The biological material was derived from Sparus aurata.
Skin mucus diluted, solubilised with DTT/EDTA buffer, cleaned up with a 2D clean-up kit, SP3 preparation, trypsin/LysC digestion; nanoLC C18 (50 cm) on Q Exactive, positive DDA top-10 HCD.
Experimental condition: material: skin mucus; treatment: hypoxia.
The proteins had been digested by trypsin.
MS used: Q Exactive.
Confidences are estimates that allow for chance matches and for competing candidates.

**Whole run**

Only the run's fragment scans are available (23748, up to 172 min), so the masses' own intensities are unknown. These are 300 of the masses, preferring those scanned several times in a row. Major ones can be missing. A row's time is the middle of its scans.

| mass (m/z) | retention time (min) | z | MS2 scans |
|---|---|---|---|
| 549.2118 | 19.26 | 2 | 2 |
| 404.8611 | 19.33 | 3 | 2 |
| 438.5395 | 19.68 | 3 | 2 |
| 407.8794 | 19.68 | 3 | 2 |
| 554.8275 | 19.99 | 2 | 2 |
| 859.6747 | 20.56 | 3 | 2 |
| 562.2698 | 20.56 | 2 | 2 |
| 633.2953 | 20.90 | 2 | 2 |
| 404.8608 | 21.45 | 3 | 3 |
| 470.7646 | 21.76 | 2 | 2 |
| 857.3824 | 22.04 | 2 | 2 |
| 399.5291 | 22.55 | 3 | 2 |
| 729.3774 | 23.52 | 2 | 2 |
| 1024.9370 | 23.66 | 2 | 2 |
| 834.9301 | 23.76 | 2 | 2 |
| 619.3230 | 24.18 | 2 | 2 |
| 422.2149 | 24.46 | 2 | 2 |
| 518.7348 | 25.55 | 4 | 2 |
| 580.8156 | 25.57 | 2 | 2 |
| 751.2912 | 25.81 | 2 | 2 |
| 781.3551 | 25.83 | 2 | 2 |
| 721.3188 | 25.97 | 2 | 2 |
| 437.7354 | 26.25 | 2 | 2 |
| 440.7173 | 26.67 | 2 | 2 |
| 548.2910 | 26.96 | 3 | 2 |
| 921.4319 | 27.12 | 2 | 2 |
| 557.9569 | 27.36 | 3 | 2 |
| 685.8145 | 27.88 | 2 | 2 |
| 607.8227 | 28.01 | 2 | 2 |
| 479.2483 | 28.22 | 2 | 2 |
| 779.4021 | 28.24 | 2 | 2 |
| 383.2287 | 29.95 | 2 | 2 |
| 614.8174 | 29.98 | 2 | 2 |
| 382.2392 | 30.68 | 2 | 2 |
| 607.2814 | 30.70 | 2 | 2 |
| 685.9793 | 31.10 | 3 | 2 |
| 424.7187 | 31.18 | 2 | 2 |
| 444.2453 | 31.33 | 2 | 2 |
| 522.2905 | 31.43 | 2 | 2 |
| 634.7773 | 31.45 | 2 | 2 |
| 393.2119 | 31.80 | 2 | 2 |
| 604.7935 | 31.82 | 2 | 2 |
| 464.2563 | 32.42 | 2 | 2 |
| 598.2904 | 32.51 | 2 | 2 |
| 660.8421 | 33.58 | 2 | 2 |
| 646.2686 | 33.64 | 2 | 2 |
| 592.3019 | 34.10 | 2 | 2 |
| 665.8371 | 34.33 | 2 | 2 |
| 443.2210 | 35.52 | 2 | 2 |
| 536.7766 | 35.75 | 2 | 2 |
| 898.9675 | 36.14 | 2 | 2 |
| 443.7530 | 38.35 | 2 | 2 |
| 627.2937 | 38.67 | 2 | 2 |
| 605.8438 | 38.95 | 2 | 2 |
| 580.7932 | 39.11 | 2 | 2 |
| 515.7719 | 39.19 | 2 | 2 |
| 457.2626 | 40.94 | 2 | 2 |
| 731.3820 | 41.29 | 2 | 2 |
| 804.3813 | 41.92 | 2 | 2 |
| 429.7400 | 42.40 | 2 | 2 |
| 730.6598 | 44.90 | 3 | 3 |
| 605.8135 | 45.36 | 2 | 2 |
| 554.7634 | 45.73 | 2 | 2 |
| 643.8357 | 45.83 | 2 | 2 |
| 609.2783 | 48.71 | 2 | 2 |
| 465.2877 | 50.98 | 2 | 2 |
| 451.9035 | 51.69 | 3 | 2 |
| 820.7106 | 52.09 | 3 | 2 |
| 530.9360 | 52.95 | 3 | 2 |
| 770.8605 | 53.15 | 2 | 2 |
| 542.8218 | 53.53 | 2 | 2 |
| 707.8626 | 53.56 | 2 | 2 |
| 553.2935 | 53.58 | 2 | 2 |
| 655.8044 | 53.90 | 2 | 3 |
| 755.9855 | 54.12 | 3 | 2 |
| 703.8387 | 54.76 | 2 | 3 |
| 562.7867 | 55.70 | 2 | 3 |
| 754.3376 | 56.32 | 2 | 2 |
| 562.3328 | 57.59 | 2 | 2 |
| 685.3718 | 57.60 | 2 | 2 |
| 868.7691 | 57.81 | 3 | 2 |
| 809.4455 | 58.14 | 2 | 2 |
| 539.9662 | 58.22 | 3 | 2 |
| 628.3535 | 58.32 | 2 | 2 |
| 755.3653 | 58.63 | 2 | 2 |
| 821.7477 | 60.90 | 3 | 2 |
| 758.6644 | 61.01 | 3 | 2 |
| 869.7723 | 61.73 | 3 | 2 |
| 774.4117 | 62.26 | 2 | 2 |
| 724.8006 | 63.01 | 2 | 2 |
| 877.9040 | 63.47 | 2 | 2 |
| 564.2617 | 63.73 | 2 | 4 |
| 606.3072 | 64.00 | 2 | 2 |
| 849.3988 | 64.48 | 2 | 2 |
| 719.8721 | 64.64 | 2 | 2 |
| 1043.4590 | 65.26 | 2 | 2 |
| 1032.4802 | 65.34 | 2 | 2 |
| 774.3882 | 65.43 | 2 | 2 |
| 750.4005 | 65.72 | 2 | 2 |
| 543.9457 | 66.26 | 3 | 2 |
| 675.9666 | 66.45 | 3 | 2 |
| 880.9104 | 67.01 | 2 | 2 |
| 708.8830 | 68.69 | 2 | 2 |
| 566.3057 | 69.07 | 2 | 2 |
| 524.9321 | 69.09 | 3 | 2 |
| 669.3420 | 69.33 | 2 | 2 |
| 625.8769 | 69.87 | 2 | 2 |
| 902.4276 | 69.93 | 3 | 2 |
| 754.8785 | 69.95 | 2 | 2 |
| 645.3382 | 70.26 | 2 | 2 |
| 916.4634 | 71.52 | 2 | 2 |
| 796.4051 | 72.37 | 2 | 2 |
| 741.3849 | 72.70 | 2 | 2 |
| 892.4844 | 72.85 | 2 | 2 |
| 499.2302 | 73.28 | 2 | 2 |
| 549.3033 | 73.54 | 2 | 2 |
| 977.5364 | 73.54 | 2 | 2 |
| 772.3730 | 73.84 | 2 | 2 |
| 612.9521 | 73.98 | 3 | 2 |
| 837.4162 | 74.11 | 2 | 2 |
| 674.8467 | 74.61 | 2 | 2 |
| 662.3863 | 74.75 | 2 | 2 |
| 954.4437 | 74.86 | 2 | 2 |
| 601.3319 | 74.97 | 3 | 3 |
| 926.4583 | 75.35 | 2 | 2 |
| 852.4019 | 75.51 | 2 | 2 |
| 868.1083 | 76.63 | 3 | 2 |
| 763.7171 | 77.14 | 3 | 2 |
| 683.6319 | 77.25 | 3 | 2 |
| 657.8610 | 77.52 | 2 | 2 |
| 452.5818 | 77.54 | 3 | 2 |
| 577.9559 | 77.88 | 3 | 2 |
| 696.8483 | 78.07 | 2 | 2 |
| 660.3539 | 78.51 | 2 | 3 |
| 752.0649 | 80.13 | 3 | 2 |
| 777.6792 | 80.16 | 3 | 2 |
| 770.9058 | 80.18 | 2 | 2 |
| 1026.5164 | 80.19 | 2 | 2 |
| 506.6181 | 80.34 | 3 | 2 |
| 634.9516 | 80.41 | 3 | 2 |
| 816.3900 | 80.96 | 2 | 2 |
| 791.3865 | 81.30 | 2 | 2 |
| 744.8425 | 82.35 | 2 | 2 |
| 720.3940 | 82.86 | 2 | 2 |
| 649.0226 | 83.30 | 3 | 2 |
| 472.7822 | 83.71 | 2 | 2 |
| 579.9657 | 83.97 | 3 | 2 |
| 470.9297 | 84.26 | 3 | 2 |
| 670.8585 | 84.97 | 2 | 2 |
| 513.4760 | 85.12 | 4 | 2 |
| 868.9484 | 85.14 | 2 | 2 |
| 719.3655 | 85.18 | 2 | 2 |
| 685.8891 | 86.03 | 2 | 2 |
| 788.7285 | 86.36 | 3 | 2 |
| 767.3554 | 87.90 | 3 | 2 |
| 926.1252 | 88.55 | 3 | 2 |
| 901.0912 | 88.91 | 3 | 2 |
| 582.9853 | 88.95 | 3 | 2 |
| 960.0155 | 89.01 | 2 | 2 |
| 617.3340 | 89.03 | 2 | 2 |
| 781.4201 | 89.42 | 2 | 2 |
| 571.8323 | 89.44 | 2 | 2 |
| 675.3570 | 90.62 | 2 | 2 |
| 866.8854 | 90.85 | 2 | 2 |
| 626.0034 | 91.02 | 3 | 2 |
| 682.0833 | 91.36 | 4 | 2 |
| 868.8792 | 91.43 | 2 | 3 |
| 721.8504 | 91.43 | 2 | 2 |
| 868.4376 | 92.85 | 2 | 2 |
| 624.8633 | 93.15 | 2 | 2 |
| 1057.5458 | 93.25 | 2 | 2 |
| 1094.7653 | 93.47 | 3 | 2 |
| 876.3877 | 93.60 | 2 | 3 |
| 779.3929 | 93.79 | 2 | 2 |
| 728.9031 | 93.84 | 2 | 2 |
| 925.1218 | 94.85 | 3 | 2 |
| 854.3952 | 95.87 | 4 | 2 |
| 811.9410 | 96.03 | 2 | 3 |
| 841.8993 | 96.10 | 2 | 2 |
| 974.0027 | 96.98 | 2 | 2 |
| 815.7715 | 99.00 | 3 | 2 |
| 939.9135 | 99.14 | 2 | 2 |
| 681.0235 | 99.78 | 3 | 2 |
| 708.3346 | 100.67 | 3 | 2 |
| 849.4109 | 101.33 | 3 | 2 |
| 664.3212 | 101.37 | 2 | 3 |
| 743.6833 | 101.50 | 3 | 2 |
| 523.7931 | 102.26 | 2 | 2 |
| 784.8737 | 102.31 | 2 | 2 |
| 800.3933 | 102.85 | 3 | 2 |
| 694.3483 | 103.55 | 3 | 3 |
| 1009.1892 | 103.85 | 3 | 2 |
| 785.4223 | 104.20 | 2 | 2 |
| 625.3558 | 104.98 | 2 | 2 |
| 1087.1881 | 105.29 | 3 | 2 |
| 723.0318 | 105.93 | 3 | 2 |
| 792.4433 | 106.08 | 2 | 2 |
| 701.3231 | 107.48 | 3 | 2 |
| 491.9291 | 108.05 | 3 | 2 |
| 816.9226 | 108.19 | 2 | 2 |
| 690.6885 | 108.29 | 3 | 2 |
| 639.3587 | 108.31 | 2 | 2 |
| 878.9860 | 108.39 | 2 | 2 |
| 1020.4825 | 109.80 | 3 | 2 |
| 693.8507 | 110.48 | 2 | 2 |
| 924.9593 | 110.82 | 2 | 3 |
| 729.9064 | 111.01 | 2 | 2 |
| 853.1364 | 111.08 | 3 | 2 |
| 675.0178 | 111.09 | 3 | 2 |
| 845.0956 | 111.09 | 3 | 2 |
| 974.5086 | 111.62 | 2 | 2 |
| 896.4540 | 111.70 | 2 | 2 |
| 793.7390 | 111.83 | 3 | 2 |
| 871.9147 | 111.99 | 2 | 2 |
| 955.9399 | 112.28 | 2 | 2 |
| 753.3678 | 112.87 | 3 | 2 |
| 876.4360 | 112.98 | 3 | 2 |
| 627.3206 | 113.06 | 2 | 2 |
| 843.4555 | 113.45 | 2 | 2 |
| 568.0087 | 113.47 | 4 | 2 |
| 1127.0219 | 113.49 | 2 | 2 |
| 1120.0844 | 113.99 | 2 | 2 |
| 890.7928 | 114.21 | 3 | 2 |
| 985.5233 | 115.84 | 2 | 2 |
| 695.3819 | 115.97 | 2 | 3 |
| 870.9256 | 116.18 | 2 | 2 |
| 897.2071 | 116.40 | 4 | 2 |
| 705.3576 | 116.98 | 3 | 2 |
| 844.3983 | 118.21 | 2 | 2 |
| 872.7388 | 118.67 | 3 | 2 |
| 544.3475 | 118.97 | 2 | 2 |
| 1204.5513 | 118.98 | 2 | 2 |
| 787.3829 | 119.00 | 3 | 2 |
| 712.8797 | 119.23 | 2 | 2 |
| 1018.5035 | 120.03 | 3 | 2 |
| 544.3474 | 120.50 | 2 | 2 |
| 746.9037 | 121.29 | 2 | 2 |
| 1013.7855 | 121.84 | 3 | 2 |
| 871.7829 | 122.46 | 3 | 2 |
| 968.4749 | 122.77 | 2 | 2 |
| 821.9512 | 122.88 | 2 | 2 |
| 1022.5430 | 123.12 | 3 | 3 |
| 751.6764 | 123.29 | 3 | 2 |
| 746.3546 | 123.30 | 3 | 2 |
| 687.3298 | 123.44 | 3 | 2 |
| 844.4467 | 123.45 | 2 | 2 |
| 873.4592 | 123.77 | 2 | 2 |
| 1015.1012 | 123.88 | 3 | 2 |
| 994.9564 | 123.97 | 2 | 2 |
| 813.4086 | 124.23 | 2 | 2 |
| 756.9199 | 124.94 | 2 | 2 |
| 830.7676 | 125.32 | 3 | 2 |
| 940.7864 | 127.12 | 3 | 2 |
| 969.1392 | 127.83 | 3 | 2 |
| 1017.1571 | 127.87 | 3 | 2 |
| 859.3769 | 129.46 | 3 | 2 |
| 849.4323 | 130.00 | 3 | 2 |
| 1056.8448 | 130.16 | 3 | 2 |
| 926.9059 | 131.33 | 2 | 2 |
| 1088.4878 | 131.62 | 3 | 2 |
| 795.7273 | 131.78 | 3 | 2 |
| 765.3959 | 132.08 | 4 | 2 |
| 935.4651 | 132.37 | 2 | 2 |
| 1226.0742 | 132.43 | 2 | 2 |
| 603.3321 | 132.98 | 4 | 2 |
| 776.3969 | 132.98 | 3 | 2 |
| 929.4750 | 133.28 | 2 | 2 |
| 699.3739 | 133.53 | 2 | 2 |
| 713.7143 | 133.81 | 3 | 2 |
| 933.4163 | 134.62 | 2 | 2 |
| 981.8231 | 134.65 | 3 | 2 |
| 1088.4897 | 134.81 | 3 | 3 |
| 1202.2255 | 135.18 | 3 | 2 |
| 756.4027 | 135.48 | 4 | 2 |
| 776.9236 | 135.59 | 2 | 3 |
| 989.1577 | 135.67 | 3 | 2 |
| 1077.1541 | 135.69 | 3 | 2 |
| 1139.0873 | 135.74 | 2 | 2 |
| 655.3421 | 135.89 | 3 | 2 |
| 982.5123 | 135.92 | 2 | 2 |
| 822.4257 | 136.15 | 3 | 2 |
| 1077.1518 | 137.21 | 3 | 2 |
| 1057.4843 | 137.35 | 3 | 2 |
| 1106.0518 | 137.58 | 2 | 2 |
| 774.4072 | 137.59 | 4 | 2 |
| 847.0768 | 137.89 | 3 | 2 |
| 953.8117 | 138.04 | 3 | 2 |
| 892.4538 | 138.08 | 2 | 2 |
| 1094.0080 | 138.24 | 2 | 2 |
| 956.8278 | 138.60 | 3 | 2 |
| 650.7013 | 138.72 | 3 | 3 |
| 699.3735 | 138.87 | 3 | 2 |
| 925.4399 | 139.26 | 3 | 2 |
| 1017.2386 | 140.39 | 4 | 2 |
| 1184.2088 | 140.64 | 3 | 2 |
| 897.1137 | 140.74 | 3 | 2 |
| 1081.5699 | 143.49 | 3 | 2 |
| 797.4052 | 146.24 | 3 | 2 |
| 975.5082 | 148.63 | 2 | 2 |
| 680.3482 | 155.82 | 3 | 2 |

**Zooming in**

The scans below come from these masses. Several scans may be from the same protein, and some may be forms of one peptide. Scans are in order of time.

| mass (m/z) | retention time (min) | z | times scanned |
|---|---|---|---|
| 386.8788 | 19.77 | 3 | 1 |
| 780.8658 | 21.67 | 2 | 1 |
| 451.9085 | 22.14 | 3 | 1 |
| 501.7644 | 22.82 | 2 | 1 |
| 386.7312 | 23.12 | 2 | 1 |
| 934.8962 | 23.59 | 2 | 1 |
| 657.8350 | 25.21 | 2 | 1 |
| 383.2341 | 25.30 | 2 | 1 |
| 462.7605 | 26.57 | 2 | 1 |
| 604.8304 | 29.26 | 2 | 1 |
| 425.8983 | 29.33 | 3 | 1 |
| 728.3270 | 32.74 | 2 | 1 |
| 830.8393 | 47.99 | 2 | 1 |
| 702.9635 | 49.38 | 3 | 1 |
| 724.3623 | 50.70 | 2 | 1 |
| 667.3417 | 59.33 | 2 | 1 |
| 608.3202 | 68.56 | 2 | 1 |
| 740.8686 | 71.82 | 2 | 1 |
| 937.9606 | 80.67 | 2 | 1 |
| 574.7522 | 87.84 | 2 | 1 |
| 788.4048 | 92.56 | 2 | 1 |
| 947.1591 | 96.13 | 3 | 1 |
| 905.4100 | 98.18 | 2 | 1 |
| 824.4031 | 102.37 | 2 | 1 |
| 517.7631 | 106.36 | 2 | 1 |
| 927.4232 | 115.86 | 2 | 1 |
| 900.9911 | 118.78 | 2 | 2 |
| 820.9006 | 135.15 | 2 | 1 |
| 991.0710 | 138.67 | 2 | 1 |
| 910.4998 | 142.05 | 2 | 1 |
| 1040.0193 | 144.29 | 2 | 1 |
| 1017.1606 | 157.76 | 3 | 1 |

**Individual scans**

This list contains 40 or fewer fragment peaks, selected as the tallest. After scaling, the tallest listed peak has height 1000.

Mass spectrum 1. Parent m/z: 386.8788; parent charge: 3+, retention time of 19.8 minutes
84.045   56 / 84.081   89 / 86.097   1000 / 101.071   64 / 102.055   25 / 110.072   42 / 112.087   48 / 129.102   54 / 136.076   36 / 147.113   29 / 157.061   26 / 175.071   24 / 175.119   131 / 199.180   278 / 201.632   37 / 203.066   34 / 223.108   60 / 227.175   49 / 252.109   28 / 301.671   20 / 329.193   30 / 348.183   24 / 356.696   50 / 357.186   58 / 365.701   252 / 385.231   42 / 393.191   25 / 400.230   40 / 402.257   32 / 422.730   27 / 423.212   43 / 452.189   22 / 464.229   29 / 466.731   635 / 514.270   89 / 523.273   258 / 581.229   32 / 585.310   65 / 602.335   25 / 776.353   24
Likeliest peptide: LLSDQAEARR
Assignment confidence: 99%
Marked peaks: 84.045 -> imm. E-H2O | 86.097 -> imm. L/I | 101.071 -> imm. Q | 102.055 -> imm. E | 112.087 -> imm. R-NH3 | 175.071 -> internal-SD-CO | 175.119 -> y1 | 199.180 -> a2 | 201.632 -> y3++ | 203.066 -> internal-SD | 227.175 -> b2 | 301.671 -> y5++ | 356.696 -> y6-H2O++ | 357.186 -> y6-NH3++ | 365.701 -> y6++ | 385.231 -> y3-NH3 | 402.257 -> y3 | 423.212 -> y7++ | 466.731 -> y8++ | 514.270 -> y4-NH3 | 523.273 -> y9++ | 585.310 -> y5-NH3 | 602.335 -> y5

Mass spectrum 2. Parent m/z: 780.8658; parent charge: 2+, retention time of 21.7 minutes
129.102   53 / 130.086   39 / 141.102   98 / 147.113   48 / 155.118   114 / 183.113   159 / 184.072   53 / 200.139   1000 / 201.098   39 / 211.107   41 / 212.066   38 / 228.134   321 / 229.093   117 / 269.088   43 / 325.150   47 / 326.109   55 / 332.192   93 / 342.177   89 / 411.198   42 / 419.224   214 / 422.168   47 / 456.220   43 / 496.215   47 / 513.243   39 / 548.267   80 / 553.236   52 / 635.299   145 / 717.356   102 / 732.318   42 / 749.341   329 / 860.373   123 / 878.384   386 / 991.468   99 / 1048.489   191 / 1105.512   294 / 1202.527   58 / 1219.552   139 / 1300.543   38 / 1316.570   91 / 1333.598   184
Likeliest peptide: NINNGGLENSESGGAK
Assignment confidence: 99%
Marked peaks: 129.102 -> y1-H2O | 130.086 -> y1-NH3 | 147.113 -> y1 | 200.139 -> a2 | 201.098 -> internal-NN-CO | 211.107 -> b2-NH3 | 228.134 -> b2 | 229.093 -> internal-NN | 325.150 -> b3-NH3 | 332.192 -> y4 | 342.177 -> b3 | 419.224 -> y5 | 456.220 -> b4 | 496.215 -> b5-NH3 | 513.243 -> b5 | 548.267 -> y6 | 553.236 -> b6-NH3 | 635.299 -> y7 | 732.318 -> y8-NH3 | 749.341 -> y8 | 860.373 -> y9-H2O | 878.384 -> y9 | 991.468 -> y10 | 1048.489 -> y11 | 1105.512 -> y12 | 1202.527 -> y13-NH3 | 1219.552 -> y13 | 1316.570 -> y14-NH3 | 1333.598 -> y14

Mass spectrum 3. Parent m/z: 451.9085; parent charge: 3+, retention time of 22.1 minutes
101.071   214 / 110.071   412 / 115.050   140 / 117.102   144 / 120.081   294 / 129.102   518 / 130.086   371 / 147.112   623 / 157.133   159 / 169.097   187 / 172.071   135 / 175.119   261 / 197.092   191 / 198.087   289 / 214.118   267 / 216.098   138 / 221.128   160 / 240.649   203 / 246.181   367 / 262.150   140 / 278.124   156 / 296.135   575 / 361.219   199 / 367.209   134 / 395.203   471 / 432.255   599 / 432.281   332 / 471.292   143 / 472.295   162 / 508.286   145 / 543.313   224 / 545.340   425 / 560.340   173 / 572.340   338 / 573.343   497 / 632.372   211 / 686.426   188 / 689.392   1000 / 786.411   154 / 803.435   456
Likeliest peptide: ASHVIGGGDQSVVK
Assignment confidence: 99%
Marked peaks: 101.071 -> imm. Q | 110.071 -> imm. H | 129.102 -> y1-H2O | 130.086 -> y1-NH3 | 147.112 -> y1 | 172.071 -> internal-GGG | 246.181 -> y2 | 278.124 -> b3-H2O | 296.135 -> b3 | 367.209 -> a4 | 395.203 -> b4 | 432.281 -> y4 | 508.286 -> b5 | 543.313 -> y5-NH3 | 560.340 -> y5

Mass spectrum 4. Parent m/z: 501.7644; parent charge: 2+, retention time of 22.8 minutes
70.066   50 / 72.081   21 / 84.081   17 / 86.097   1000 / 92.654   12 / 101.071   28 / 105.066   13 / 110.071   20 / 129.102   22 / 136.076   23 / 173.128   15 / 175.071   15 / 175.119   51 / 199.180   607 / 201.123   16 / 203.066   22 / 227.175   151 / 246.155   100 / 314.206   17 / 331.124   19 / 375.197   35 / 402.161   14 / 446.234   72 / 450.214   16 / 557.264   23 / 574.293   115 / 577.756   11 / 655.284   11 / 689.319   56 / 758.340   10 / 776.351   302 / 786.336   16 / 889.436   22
Compared with scan 1, the neutral mass is about 156.10 Da lighter. Recurring here: that scan's b2 and y1. Moved by the same mass: scan 1's y3 to 246.155 (y2 here), y5 to 446.234 (y4 here).
Likeliest peptide: LLSDQAEAR
Assignment confidence: 99%
Marked peaks: 86.097 -> imm. L/I | 101.071 -> imm. Q | 173.128 -> internal-LS-CO | 175.071 -> internal-SD-CO | 175.119 -> y1 | 199.180 -> a2 | 201.123 -> internal-LS | 203.066 -> internal-SD | 227.175 -> b2 | 246.155 -> y2 | 314.206 -> b3 | 331.124 -> internal-SDQ | 375.197 -> y3 | 402.161 -> internal-SDQA | 446.234 -> y4 | 557.264 -> y5-NH3 | 574.293 -> y5 | 689.319 -> y6 | 758.340 -> y7-H2O | 776.351 -> y7 | 889.436 -> y8

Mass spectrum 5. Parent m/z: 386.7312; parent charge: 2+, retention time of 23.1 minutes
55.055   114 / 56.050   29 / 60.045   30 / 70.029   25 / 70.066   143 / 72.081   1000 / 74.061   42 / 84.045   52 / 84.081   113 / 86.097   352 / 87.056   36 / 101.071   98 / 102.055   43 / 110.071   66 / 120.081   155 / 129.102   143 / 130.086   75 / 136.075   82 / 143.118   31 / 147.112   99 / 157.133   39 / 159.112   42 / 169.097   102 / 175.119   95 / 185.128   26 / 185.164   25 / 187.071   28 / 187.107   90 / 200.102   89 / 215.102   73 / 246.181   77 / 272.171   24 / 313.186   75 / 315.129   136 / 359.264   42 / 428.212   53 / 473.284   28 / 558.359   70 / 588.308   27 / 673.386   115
Likeliest peptide: VDAQIVK
Assignment confidence: 98%
Marked peaks: 72.081 -> imm. V | 84.045 -> imm. Q-NH3 | 84.081 -> imm. K-NH3 | 86.097 -> imm. L/I | 101.071 -> imm. Q | 129.102 -> y1-H2O | 130.086 -> y1-NH3 | 147.112 -> y1 | 187.071 -> internal-DA | 187.107 -> a2 | 200.102 -> internal-AQ | 215.102 -> b2 | 246.181 -> y2 | 313.186 -> internal-AQI | 315.129 -> internal-DAQ | 359.264 -> y3 | 428.212 -> internal-DAQI | 558.359 -> y5 | 673.386 -> y6

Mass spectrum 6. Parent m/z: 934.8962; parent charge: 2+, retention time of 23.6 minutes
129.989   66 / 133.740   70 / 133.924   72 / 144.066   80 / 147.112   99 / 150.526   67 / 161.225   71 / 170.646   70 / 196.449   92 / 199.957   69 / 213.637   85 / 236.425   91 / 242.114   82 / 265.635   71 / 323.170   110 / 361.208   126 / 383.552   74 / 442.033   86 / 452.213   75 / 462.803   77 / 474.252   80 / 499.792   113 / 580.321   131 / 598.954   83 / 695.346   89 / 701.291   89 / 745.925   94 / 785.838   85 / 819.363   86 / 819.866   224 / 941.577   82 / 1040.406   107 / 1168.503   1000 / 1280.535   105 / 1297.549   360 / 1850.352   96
Likeliest peptide: AC[Carbamidomethyl]GPSVEPTC[Carbamidomethyl]DDRYNK
Assignment confidence: 90%
Marked peaks: 147.112 -> y1 | 242.114 -> internal-GPS | 580.321 -> y4 | 695.346 -> y5 | 701.291 -> b7 | 819.363 -> y14++ | 1168.503 -> y9 | 1297.549 -> y10

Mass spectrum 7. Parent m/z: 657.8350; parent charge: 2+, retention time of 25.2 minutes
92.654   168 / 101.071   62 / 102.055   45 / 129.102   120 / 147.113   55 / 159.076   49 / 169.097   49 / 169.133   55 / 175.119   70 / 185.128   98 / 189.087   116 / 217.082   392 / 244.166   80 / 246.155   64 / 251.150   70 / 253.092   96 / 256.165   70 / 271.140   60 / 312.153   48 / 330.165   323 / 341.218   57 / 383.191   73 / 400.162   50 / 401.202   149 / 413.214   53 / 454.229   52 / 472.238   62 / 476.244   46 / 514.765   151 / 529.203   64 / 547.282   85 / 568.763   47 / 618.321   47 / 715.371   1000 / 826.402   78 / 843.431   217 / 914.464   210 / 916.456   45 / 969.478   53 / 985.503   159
Likeliest peptide: SELAAQPAATEAR
Assignment confidence: 99%
Marked peaks: 101.071 -> imm. Q | 102.055 -> imm. E | 169.097 -> internal-PA | 175.119 -> y1 | 185.128 -> internal-LA | 189.087 -> a2 | 217.082 -> b2 | 246.155 -> y2 | 256.165 -> internal-LAA | 271.140 -> internal-AAQ | 312.153 -> b3-H2O | 330.165 -> b3 | 383.191 -> b4-H2O | 401.202 -> b4 | 413.214 -> y8-H2O++ | 454.229 -> b5-H2O | 472.238 -> b5 | 476.244 -> y4 | 547.282 -> y5 | 618.321 -> y6 | 715.371 -> y7 | 826.402 -> y8-NH3 | 843.431 -> y8 | 914.464 -> y9 | 985.503 -> y10

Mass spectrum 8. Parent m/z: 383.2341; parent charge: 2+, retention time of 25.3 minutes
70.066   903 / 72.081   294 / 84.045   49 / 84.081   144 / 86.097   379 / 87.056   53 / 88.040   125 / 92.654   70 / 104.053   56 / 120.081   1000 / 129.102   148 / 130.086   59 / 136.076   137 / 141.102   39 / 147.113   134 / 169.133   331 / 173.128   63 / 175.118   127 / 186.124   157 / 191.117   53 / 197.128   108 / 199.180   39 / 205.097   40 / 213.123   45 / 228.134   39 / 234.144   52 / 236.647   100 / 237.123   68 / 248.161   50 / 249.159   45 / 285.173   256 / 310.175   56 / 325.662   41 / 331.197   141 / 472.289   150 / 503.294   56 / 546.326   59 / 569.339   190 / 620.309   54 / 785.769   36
Likeliest peptide: no peptide assigned

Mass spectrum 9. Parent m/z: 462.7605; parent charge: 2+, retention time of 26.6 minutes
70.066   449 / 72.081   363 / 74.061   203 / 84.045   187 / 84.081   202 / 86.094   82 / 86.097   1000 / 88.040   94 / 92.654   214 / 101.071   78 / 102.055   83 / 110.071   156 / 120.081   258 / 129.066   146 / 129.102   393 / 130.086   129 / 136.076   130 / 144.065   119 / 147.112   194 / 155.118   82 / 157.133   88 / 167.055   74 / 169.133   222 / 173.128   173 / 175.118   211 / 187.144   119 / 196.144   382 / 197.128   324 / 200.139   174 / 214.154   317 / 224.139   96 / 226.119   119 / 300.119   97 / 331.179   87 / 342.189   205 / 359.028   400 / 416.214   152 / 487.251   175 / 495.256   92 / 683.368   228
Likeliest peptide: QLPVAGPDK
Assignment confidence: 99%
Marked peaks: 70.066 -> imm. P | 72.081 -> imm. V | 84.045 -> imm. Q-NH3 | 84.081 -> imm. K-NH3 | 86.097 -> imm. L/I | 88.040 -> imm. D | 101.071 -> a1 | 129.066 -> internal-AG | 129.102 -> y1-H2O | 130.086 -> y1-NH3 | 147.112 -> y1 | 169.133 -> internal-PV-CO | 197.128 -> internal-PV | 214.154 -> a2 | 224.139 -> b2-H2O | 226.119 -> internal-AGP | 342.189 -> y7++ | 416.214 -> y4 | 487.251 -> y5 | 683.368 -> y7

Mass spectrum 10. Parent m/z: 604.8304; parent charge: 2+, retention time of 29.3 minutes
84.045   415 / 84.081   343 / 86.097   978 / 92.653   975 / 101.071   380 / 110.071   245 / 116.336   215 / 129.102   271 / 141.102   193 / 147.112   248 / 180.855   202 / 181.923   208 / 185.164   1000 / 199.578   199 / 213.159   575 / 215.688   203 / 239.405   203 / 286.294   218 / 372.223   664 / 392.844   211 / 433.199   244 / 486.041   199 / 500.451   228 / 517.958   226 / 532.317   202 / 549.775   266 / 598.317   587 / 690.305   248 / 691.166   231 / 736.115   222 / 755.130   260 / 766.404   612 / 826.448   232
Likeliest peptide: VLETPAPEPQK
Assignment confidence: 99%
Marked peaks: 84.045 -> imm. E-H2O | 84.081 -> imm. K-NH3 | 86.097 -> imm. L/I | 101.071 -> imm. Q | 129.102 -> y1-H2O | 147.112 -> y1 | 185.164 -> a2 | 213.159 -> b2 | 372.223 -> y3 | 598.317 -> y5 | 766.404 -> y7

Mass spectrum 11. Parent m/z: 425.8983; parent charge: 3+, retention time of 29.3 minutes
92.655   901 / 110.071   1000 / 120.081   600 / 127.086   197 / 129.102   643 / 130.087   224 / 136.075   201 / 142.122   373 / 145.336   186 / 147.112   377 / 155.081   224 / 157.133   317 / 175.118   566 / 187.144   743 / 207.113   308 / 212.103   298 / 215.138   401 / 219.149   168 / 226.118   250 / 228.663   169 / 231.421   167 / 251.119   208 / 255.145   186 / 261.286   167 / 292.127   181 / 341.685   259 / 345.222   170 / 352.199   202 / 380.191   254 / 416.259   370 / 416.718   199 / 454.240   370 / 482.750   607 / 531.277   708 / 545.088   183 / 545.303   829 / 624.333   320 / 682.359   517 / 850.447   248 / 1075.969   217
Likeliest peptide: ITPGGPAHEAGLR
Assignment confidence: 99%
Marked peaks: 110.071 -> imm. H | 127.086 -> internal-PG-CO | 155.081 -> internal-PG | 175.118 -> y1 | 187.144 -> a2 | 212.103 -> internal-PGG | 215.138 -> b2 | 226.118 -> internal-GPA | 341.685 -> y6++ | 345.222 -> y3 | 380.191 -> internal-PGGPA | 416.259 -> y4 | 416.718 -> y8-H2O++ | 454.240 -> y9++ | 482.750 -> y10++ | 531.277 -> y11++ | 545.303 -> y5 | 682.359 -> y6 | 850.447 -> y8

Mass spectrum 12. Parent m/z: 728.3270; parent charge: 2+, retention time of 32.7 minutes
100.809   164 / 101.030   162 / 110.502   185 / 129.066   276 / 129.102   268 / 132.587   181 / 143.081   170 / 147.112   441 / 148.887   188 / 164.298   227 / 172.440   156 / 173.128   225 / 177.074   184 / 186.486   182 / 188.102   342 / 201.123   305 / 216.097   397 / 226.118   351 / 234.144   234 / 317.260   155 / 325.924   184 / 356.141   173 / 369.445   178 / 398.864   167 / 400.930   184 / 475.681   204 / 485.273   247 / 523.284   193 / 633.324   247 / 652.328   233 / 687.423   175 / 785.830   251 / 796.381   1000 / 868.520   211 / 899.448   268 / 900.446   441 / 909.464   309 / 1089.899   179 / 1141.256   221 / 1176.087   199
Likeliest peptide: no peptide assigned

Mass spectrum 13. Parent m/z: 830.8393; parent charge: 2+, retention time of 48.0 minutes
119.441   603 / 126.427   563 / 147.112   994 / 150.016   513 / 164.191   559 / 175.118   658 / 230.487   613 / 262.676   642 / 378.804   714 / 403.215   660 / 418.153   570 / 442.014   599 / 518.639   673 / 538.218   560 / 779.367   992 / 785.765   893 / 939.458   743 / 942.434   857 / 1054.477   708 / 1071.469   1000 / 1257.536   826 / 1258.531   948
Likeliest peptide: SNDSGEEYSTTWER
Assignment confidence: 90%
Marked peaks: 175.118 -> y1 | 779.367 -> y6 | 942.434 -> y7 | 1071.469 -> y8 | 1257.536 -> y10 | 1258.531 -> y10 M+1

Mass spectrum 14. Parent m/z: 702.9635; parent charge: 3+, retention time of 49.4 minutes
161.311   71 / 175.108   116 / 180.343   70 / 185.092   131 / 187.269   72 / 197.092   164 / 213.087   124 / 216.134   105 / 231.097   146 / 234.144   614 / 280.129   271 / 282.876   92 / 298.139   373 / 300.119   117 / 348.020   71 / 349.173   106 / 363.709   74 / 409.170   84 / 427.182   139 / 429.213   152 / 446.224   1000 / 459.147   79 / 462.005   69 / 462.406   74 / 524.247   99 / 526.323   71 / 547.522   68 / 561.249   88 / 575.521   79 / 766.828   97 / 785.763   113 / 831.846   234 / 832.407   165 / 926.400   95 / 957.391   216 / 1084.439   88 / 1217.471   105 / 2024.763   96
Likeliest peptide: [Acetyl]-ATTEMESGSSDHGTLDPDSK
Assignment confidence: 90%
Marked peaks: 185.092 -> internal-DP-CO | 197.092 -> b2-H2O | 213.087 -> internal-DP | 216.134 -> y2-H2O | 231.097 -> internal-TE | 234.144 -> y2 | 298.139 -> b3-H2O | 300.119 -> internal-PDS | 349.173 -> y3 | 427.182 -> b4-H2O | 446.224 -> y4 | 561.249 -> y5 | 831.846 -> y16++ | 832.407 -> y8

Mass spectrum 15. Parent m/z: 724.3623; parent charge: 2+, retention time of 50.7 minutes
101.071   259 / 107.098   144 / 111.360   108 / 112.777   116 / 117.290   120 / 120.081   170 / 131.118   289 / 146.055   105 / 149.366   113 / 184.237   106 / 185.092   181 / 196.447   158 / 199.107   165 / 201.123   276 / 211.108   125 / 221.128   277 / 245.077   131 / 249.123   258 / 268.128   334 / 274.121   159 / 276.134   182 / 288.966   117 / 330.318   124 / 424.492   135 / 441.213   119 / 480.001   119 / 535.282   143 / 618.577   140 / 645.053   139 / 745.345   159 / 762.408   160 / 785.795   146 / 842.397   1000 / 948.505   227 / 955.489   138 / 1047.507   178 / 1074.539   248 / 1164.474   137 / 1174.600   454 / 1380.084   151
Likeliest peptide: LC[Carbamidomethyl]PESVNITTSAR
Assignment confidence: 90%
Marked peaks: 274.121 -> b2 | 535.282 -> y5 | 762.408 -> y7 | 948.505 -> y9 | 1174.600 -> y11

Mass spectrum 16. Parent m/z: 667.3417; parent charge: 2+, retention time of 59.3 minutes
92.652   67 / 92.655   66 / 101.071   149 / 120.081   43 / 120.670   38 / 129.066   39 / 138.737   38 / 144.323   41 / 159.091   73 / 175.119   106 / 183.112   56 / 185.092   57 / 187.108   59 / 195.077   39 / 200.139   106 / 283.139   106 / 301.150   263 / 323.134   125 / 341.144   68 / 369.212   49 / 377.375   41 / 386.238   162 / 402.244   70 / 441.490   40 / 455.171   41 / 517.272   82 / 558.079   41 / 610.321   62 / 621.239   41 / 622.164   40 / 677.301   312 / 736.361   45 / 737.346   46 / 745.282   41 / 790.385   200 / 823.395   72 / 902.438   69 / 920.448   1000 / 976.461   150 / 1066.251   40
Likeliest peptide: VSNIPSTMSLER
Assignment confidence: 99%
Marked peaks: 175.119 -> y1 | 185.092 -> internal-PS | 187.108 -> b2 | 283.139 -> b3-H2O | 301.150 -> b3 | 517.272 -> y9++ | 736.361 -> y6 | 823.395 -> y7 | 902.438 -> y8-H2O | 920.448 -> y8
Probably mixed in: ETQWIC[Carbamidomethyl]DQVR (2+), giving 402.244 -> y3 | 677.301 -> y5 | 790.385 -> y6 | 976.461 -> y7

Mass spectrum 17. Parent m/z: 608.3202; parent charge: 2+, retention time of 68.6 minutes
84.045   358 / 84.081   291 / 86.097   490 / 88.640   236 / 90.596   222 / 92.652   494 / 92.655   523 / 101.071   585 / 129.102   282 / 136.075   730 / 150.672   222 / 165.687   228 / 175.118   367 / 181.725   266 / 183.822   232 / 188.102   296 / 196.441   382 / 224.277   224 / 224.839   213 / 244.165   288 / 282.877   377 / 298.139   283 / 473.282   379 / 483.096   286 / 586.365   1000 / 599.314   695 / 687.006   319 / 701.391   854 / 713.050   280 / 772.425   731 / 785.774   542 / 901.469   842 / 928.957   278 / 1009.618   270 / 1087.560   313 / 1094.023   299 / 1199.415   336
Likeliest peptide: QSVEADIANLR
Assignment confidence: 99%
Marked peaks: 84.045 -> imm. E-H2O | 86.097 -> imm. L/I | 101.071 -> a1 | 175.118 -> y1 | 188.102 -> a2 | 298.139 -> b3-NH3 | 473.282 -> y4 | 586.365 -> y5 | 599.314 -> prec-H2O++ | 701.391 -> y6 | 772.425 -> y7 | 901.469 -> y8

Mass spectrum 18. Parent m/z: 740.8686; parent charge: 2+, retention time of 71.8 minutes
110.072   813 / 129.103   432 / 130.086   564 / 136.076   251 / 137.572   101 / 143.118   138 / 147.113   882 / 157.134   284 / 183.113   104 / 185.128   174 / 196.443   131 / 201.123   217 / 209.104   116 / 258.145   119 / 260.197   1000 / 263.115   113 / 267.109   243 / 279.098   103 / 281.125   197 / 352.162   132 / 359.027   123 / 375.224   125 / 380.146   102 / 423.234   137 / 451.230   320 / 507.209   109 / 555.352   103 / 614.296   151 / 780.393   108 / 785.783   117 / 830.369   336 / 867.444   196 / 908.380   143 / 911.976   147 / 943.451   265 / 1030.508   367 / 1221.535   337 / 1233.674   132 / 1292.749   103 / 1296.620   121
Likeliest peptide: ALEHYTDLYDIK
Assignment confidence: 99%
Marked peaks: 110.072 -> imm. H | 129.103 -> y1-H2O | 130.086 -> y1-NH3 | 136.076 -> imm. Y | 147.113 -> y1 | 157.134 -> a2 | 185.128 -> b2 | 260.197 -> y2 | 267.109 -> internal-EH | 279.098 -> internal-YD | 375.224 -> y3 | 380.146 -> internal-YTD | 423.234 -> a4 | 451.230 -> b4 | 507.209 -> internal-DLYD | 614.296 -> b5 | 830.369 -> b7 | 867.444 -> y7 | 943.451 -> b8 | 1030.508 -> y8 | 1221.535 -> b10 | 1296.620 -> y10

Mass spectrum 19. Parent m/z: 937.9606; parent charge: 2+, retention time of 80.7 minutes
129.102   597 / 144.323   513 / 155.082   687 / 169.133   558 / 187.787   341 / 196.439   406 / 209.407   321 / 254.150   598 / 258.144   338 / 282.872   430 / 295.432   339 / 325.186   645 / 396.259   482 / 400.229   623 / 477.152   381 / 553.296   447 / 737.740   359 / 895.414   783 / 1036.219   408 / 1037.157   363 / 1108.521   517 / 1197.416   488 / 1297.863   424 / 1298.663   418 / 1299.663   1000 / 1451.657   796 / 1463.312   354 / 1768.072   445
Likeliest peptide: GPVAVEDVNVTFEDQQK
Assignment confidence: 90%
Marked peaks: 129.102 -> y1-H2O | 155.082 -> b2 | 254.150 -> b3 | 258.144 -> y2-NH3 | 325.186 -> b4 | 553.296 -> b6 | 895.414 -> y7 | 1108.521 -> y9 | 1451.657 -> y12

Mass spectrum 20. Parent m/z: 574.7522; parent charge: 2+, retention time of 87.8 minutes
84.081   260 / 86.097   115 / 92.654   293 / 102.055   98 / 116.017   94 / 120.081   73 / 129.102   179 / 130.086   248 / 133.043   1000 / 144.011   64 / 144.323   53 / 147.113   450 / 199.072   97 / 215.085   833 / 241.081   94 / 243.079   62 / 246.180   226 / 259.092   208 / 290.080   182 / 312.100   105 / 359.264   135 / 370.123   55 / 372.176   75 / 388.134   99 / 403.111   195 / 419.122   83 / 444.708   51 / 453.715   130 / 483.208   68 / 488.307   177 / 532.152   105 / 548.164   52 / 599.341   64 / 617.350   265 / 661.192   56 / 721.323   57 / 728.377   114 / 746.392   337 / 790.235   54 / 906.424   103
Likeliest peptide: C[Pyro-carbamidomethyl]VC[Carbamidomethyl]EEELVK
Assignment confidence: 75%
Runners-up: anything else - 25%
Marked peaks: 84.081 -> imm. K-NH3 | 86.097 -> imm. L/I | 102.055 -> imm. E | 116.017 -> a1 | 129.102 -> y1-H2O | 130.086 -> y1-NH3 | 133.043 -> imm. C(cam) | 147.113 -> y1 | 215.085 -> a2 | 241.081 -> internal-EE-H2O | 243.079 -> b2 | 246.180 -> y2 | 259.092 -> internal-EE | 290.080 -> internal-C[Carbamidomethyl]E | 359.264 -> y3 | 370.123 -> internal-EEE-H2O | 372.176 -> internal-EEL | 388.134 -> internal-EEE | 403.111 -> b3 | 419.122 -> internal-C[Carbamidomethyl]EE | 444.708 -> y7-H2O++ | 453.715 -> y7++ | 488.307 -> y4 | 532.152 -> b4 | 548.164 -> internal-C[Carbamidomethyl]EEE | 599.341 -> y5-H2O | 617.350 -> y5 | 661.192 -> b5 | 728.377 -> y6-H2O | 746.392 -> y6 | 790.235 -> b6 | 906.424 -> y7

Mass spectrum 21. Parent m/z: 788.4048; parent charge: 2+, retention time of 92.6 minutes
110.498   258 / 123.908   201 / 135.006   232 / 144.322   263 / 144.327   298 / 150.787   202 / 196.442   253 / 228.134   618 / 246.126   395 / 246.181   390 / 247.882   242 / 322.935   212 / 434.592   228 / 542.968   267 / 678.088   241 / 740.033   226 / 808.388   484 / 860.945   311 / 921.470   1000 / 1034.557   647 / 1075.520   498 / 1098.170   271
Likeliest peptide: LNADGALLSQMSEVK
Assignment confidence: 90%
Marked peaks: 228.134 -> b2 | 246.181 -> y2 | 808.388 -> y7 | 921.470 -> y8 | 1034.557 -> y9

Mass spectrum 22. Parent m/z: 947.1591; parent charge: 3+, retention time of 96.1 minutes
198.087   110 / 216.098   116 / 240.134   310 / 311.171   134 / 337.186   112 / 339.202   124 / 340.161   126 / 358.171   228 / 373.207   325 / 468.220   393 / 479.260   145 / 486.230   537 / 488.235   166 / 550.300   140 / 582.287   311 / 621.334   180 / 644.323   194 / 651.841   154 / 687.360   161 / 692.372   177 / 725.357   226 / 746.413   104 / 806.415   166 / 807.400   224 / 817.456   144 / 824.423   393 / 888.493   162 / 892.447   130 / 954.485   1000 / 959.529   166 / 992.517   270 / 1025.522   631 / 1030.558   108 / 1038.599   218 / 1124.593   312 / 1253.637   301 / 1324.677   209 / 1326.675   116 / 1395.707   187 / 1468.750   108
Likeliest peptide: AANTQPAAVPAPAAAAAAAEVAPVNGVDPEK
Assignment confidence: 90%
Marked peaks: 198.087 -> internal-NT-H2O | 216.098 -> internal-NT | 240.134 -> internal-PAA | 311.171 -> internal-PVN | 337.186 -> internal-PAPA | 339.202 -> internal-PAAV | 340.161 -> b4-H2O | 358.171 -> b4 | 373.207 -> y3 | 468.220 -> b5-H2O | 479.260 -> internal-PAPAAA | 486.230 -> b5 | 488.235 -> y4 | 582.287 -> internal-PVNGVD | 644.323 -> y6 | 725.357 -> b8 | 806.415 -> b9-H2O | 807.400 -> b9-NH3 | 824.423 -> b9 | 954.485 -> y9 | 992.517 -> b11 | 1025.522 -> y10 | 1124.593 -> y11 | 1253.637 -> y12 | 1324.677 -> y13 | 1395.707 -> y14

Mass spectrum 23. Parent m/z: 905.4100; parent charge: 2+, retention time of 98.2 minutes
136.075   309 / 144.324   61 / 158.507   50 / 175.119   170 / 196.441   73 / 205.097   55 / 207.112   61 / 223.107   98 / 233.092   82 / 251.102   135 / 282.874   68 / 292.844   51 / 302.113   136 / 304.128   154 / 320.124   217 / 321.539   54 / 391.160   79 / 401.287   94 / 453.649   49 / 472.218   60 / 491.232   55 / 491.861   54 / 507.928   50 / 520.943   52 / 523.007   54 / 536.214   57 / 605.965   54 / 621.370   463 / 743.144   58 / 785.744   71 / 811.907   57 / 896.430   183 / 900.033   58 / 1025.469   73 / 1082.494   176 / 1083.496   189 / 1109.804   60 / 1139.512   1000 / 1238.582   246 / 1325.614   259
Likeliest peptide: YSSFSVGGEC[Carbamidomethyl]DGYLLR
Assignment confidence: 99%
Marked peaks: 136.075 -> imm. Y | 175.119 -> y1 | 223.107 -> a2 | 233.092 -> b2-H2O | 251.102 -> b2 | 320.124 -> b3-H2O | 401.287 -> y3 | 621.370 -> y5 | 896.430 -> y7 | 1025.469 -> y8 | 1082.494 -> y9 | 1083.496 -> y9 M+1 | 1139.512 -> y10 | 1238.582 -> y11 | 1325.614 -> y12

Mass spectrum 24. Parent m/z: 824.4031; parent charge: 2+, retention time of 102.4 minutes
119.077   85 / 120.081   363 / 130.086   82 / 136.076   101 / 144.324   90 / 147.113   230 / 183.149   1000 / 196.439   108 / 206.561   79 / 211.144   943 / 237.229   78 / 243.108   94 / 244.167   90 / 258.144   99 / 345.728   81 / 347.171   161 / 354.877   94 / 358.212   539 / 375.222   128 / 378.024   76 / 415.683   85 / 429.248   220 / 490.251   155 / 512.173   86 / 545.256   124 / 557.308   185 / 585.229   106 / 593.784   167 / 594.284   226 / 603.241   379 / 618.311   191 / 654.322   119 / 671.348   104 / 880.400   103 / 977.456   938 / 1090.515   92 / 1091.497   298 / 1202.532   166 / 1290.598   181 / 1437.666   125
Likeliest peptide: PLFAQNPFDQDVEK
Assignment confidence: 99%
Marked peaks: 120.081 -> imm. F | 130.086 -> y1-NH3 | 147.113 -> y1 | 183.149 -> a2 | 211.144 -> b2 | 243.108 -> internal-QN | 258.144 -> y2-H2O | 347.171 -> internal-FAQ | 358.212 -> b3 | 375.222 -> y3 | 429.248 -> b4 | 490.251 -> y4 | 557.308 -> b5 | 603.241 -> internal-PFDQD | 618.311 -> y5 | 654.322 -> b6-NH3 | 671.348 -> b6 | 880.400 -> y7 | 977.456 -> y8 | 1091.497 -> y9 | 1202.532 -> y10-NH3 | 1290.598 -> y11 | 1437.666 -> y12

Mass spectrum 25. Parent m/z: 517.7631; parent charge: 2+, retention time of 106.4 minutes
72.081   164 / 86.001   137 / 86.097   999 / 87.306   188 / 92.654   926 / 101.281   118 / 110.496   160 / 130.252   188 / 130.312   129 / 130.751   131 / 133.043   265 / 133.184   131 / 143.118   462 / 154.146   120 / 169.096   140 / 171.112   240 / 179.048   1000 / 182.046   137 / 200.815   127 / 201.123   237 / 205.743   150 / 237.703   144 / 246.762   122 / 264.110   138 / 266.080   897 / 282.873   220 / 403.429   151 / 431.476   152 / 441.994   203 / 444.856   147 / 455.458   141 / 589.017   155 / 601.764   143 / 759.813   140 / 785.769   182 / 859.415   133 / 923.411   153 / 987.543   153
Likeliest peptide: GIISLEGVSC[Carbamidomethyl]
Assignment confidence: 90%
Marked peaks: 72.081 -> imm. V | 86.097 -> imm. L/I | 133.043 -> imm. C(cam) | 143.118 -> a2 | 171.112 -> b2 | 179.048 -> y1 | 266.080 -> y2

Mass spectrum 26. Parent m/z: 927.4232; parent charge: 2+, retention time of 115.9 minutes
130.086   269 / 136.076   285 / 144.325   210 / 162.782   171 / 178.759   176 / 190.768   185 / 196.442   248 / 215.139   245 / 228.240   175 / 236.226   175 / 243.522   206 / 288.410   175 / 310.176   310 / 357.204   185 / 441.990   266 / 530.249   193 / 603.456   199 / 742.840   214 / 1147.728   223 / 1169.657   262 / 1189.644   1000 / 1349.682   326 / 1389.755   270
Likeliest peptide: AASC[Carbamidomethyl]DC[Carbamidomethyl]PQELIADLYK
Assignment confidence: 60%
Runners-up: anything else - 40%
Marked peaks: 130.086 -> y1-NH3 | 136.076 -> imm. Y | 310.176 -> y2 | 1189.644 -> y10 | 1349.682 -> y11

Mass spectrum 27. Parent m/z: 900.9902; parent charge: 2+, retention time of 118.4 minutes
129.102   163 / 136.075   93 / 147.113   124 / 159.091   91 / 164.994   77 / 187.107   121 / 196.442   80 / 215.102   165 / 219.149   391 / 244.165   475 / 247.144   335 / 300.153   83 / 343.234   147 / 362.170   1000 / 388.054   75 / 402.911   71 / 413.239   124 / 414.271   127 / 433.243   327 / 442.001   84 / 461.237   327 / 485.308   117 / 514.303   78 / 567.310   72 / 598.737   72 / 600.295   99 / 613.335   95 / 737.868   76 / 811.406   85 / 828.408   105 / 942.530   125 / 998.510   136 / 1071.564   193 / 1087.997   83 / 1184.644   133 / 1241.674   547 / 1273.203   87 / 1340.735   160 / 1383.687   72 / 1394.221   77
Likeliest peptide: no peptide assigned

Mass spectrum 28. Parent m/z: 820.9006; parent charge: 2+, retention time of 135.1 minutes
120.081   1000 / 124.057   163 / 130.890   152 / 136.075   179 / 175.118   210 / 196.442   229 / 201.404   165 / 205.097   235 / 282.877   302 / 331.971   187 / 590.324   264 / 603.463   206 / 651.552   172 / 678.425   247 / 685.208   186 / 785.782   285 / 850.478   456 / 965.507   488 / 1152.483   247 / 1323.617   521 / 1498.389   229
Likeliest peptide: FGIDDQDFLNSLTR
Assignment confidence: 90%
Marked peaks: 120.081 -> imm. F | 175.118 -> y1 | 205.097 -> b2 | 590.324 -> y5 | 850.478 -> y7 | 965.507 -> y8 | 1323.617 -> y11

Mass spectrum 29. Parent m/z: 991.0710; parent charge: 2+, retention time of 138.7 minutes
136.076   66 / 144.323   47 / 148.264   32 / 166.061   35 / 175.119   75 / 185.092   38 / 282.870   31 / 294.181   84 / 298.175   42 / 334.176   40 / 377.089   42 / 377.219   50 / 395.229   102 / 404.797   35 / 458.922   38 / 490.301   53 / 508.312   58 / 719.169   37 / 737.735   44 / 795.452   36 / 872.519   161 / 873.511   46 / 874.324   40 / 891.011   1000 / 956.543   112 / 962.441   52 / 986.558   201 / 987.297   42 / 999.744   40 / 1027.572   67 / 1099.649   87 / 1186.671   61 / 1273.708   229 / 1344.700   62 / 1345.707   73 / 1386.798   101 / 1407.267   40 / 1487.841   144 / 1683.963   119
Likeliest peptide: SLPPVTLSSINPSLLSSIR
Assignment confidence: 99%
Marked peaks: 175.119 -> y1 | 185.092 -> internal-PS | 294.181 -> internal-PPV | 298.175 -> b3 | 377.219 -> b4-H2O | 395.229 -> b4 | 508.312 -> internal-PPVTL | 795.452 -> b8 | 872.519 -> y8 | 891.011 -> y17++ | 986.558 -> y9 | 1099.649 -> y10 | 1186.671 -> y11 | 1273.708 -> y12 | 1386.798 -> y13 | 1487.841 -> y14 | 1683.963 -> y16

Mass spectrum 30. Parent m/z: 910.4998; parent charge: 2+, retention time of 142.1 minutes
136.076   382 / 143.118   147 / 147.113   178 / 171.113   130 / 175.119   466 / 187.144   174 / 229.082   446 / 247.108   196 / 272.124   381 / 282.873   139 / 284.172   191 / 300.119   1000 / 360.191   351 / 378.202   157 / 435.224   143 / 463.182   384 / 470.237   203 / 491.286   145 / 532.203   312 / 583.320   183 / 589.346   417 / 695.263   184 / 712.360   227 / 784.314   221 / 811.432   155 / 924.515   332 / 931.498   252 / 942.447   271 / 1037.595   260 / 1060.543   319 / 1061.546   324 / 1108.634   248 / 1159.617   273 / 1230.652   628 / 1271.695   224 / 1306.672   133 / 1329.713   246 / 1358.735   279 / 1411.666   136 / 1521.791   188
Likeliest peptide: YTLLVAVENEVPFAVR
Assignment confidence: 99%
Marked peaks: 136.076 -> imm. Y | 175.119 -> y1 | 247.108 -> b2-H2O | 360.191 -> b3-H2O | 378.202 -> b3 | 491.286 -> b4 | 589.346 -> y5 | 931.498 -> y8 | 1060.543 -> y9 | 1061.546 -> y9 M+1 | 1159.617 -> y10 | 1230.652 -> y11 | 1329.713 -> y12

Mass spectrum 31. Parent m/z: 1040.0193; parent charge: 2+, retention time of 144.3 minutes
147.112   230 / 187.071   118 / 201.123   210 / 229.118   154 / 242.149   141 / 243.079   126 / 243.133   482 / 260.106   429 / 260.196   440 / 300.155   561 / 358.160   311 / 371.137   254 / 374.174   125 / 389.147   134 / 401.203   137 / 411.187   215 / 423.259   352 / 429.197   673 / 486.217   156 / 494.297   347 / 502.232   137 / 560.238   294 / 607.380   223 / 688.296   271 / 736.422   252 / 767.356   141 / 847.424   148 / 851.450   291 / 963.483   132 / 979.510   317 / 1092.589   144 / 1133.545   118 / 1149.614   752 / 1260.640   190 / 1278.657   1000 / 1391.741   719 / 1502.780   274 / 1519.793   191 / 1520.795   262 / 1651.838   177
Likeliest peptide: ADLEMQIEGLQDELAYLK
Assignment confidence: 99%
Marked peaks: 147.112 -> y1 | 187.071 -> b2 | 201.123 -> internal-DL-CO | 229.118 -> internal-DL | 242.149 -> internal-QI | 243.133 -> internal-LE | 260.106 -> internal-MQ | 260.196 -> y2 | 300.155 -> b3 | 358.160 -> internal-DLE | 371.137 -> internal-EMQ-H2O | 374.174 -> internal-LEM | 389.147 -> internal-EMQ | 401.203 -> a4 | 411.187 -> b4-H2O | 423.259 -> y3 | 429.197 -> b4 | 486.217 -> internal-LQDE | 494.297 -> y4 | 502.232 -> internal-LEMQ | 560.238 -> b5 | 607.380 -> y5 | 688.296 -> b6 | 736.422 -> y6 | 851.450 -> y7 | 979.510 -> y8 | 1092.589 -> y9 | 1149.614 -> y10 | 1260.640 -> y11-H2O | 1278.657 -> y11 | 1391.741 -> y12 | 1502.780 -> y13-NH3 | 1519.793 -> y13 | 1520.795 -> y13 M+1

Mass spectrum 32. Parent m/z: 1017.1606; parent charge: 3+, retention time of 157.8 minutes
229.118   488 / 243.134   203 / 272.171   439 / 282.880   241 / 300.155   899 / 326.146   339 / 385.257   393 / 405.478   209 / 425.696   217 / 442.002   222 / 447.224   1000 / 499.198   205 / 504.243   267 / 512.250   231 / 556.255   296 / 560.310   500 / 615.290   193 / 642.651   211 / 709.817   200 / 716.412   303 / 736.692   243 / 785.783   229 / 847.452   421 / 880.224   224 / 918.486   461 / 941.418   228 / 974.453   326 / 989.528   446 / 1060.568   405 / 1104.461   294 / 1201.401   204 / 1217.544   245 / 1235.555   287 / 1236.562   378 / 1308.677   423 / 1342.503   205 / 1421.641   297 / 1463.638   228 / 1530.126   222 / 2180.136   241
Likeliest peptide: DLAFIQDPDGYWIEILSPNNMVSLMAP
Assignment confidence: 60%
Runners-up: anything else - 40%
Marked peaks: 229.118 -> b2 | 300.155 -> b3 | 326.146 -> internal-PNN | 447.224 -> b4 | 504.243 -> internal-FIQD | 556.255 -> internal-PNNMV | 560.310 -> b5 | 1217.544 -> b11-H2O | 1235.555 -> b11 | 1236.562 -> b11 M+1 | 1421.641 -> b12

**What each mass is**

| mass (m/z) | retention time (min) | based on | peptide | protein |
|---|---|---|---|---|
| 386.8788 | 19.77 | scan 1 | LLSDQAEARR | RPL19 |
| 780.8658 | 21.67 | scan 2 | NINNGGLENSESGGAK | Amine oxidase (A0A671U7Z9) |
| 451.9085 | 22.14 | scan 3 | ASHVIGGGDQSVVK | IFIH1 |
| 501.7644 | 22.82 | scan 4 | LLSDQAEAR | RPL19 |
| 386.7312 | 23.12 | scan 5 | VDAQIVK | CDH1 |
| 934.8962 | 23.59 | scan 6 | AC[Carbamidomethyl]GPSVEPTC[Carbamidomethyl]DDRYNK | Uncharacterized protein (A0A671UBK6) |
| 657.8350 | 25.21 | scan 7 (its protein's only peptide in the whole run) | SELAAQPAATEAR | PPP1R9B (rests on one peptide) |
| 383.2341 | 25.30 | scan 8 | no label | - |
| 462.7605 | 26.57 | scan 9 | QLPVAGPDK | ENSA |
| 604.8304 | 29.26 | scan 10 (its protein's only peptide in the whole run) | VLETPAPEPQK | pom121 (rests on one peptide) |
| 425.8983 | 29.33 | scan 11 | ITPGGPAHEAGLR | TAX1BP3 |
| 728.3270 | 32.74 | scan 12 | no label | - |
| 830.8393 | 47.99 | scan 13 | SNDSGEEYSTTWER | Uncharacterized LOC115588455 (A0A671TVD5) |
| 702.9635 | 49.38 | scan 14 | [Acetyl]-ATTEMESGSSDHGTLDPDSK | DENR |
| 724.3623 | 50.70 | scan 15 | LC[Carbamidomethyl]PESVNITTSAR | RUFY1 |
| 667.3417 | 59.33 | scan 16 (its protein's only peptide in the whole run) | VSNIPSTMSLER | nmi (rests on one peptide) |
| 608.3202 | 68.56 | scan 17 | QSVEADIANLR | krt94 (or a close relative) |
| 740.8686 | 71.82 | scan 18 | ALEHYTDLYDIK | cltca |
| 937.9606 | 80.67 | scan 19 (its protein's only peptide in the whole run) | GPVAVEDVNVTFEDQQK | PFDN4 (rests on one peptide) |
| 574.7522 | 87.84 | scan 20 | C[Pyro-carbamidomethyl]VC[Carbamidomethyl]EEELVK (uncertain) | Cofilin-1-like (A0A671YQQ7), if the peptide is right |
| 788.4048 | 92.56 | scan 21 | LNADGALLSQMSEVK | Uncharacterized LOC115588455 (A0A671TVD5) |
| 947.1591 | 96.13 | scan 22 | AANTQPAAVPAPAAAAAAAEVAPVNGVDPEK | MARS1 |
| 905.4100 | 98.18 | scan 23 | YSSFSVGGEC[Carbamidomethyl]DGYLLR | Microfibril-associated glycoprotein 4-like (A0A671WQ34) |
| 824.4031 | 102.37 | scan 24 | PLFAQNPFDQDVEK | STAM2 |
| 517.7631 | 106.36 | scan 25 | GIISLEGVSC[Carbamidomethyl] | Cofilin-1-like (A0A671YQQ7) |
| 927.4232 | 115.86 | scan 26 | AASC[Carbamidomethyl]DC[Carbamidomethyl]PQELIADLYK (uncertain) | IFIH1, if the peptide is right |
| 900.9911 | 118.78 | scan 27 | no label | - |
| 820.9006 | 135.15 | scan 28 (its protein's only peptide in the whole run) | FGIDDQDFLNSLTR | PIP4K2A (rests on one peptide) |
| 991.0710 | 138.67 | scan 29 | SLPPVTLSSINPSLLSSIR | Uncharacterized LOC115588455 (A0A671TVD5) |
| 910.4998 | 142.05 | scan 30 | YTLLVAVENEVPFAVR | CDH1 |
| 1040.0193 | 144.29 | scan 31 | ADLEMQIEGLQDELAYLK | krt94 (or a close relative) |
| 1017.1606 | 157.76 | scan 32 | DLAFIQDPDGYWIEILSPNNMVSLMAP (uncertain) | GLO1, if the peptide is right |

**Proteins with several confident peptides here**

- Scans 1 and 4: 2 peptides of Ribosomal protein L19 (RPL19, A0A671W369). These scans cover residues 154-163 of its 197 residues.
- Scans 5 and 30: 2 peptides of Cadherin-1 (CDH1, A0A0E3DBY0). These scans cover residues 412-418 and 474-489 of its 902 residues.
- Scans 13, 21 and 29: 3 peptides of Uncharacterized LOC115588455 (LOC115588455, A0A671TVD5). These scans cover residues 249-262, 312-326 and 677-695 of its 977 residues.
- Scans 17 and 31: 2 peptides of Keratin 15 (krt94, A0A671TYG4). These scans cover residues 183-193 and 204-221 of its 416 residues.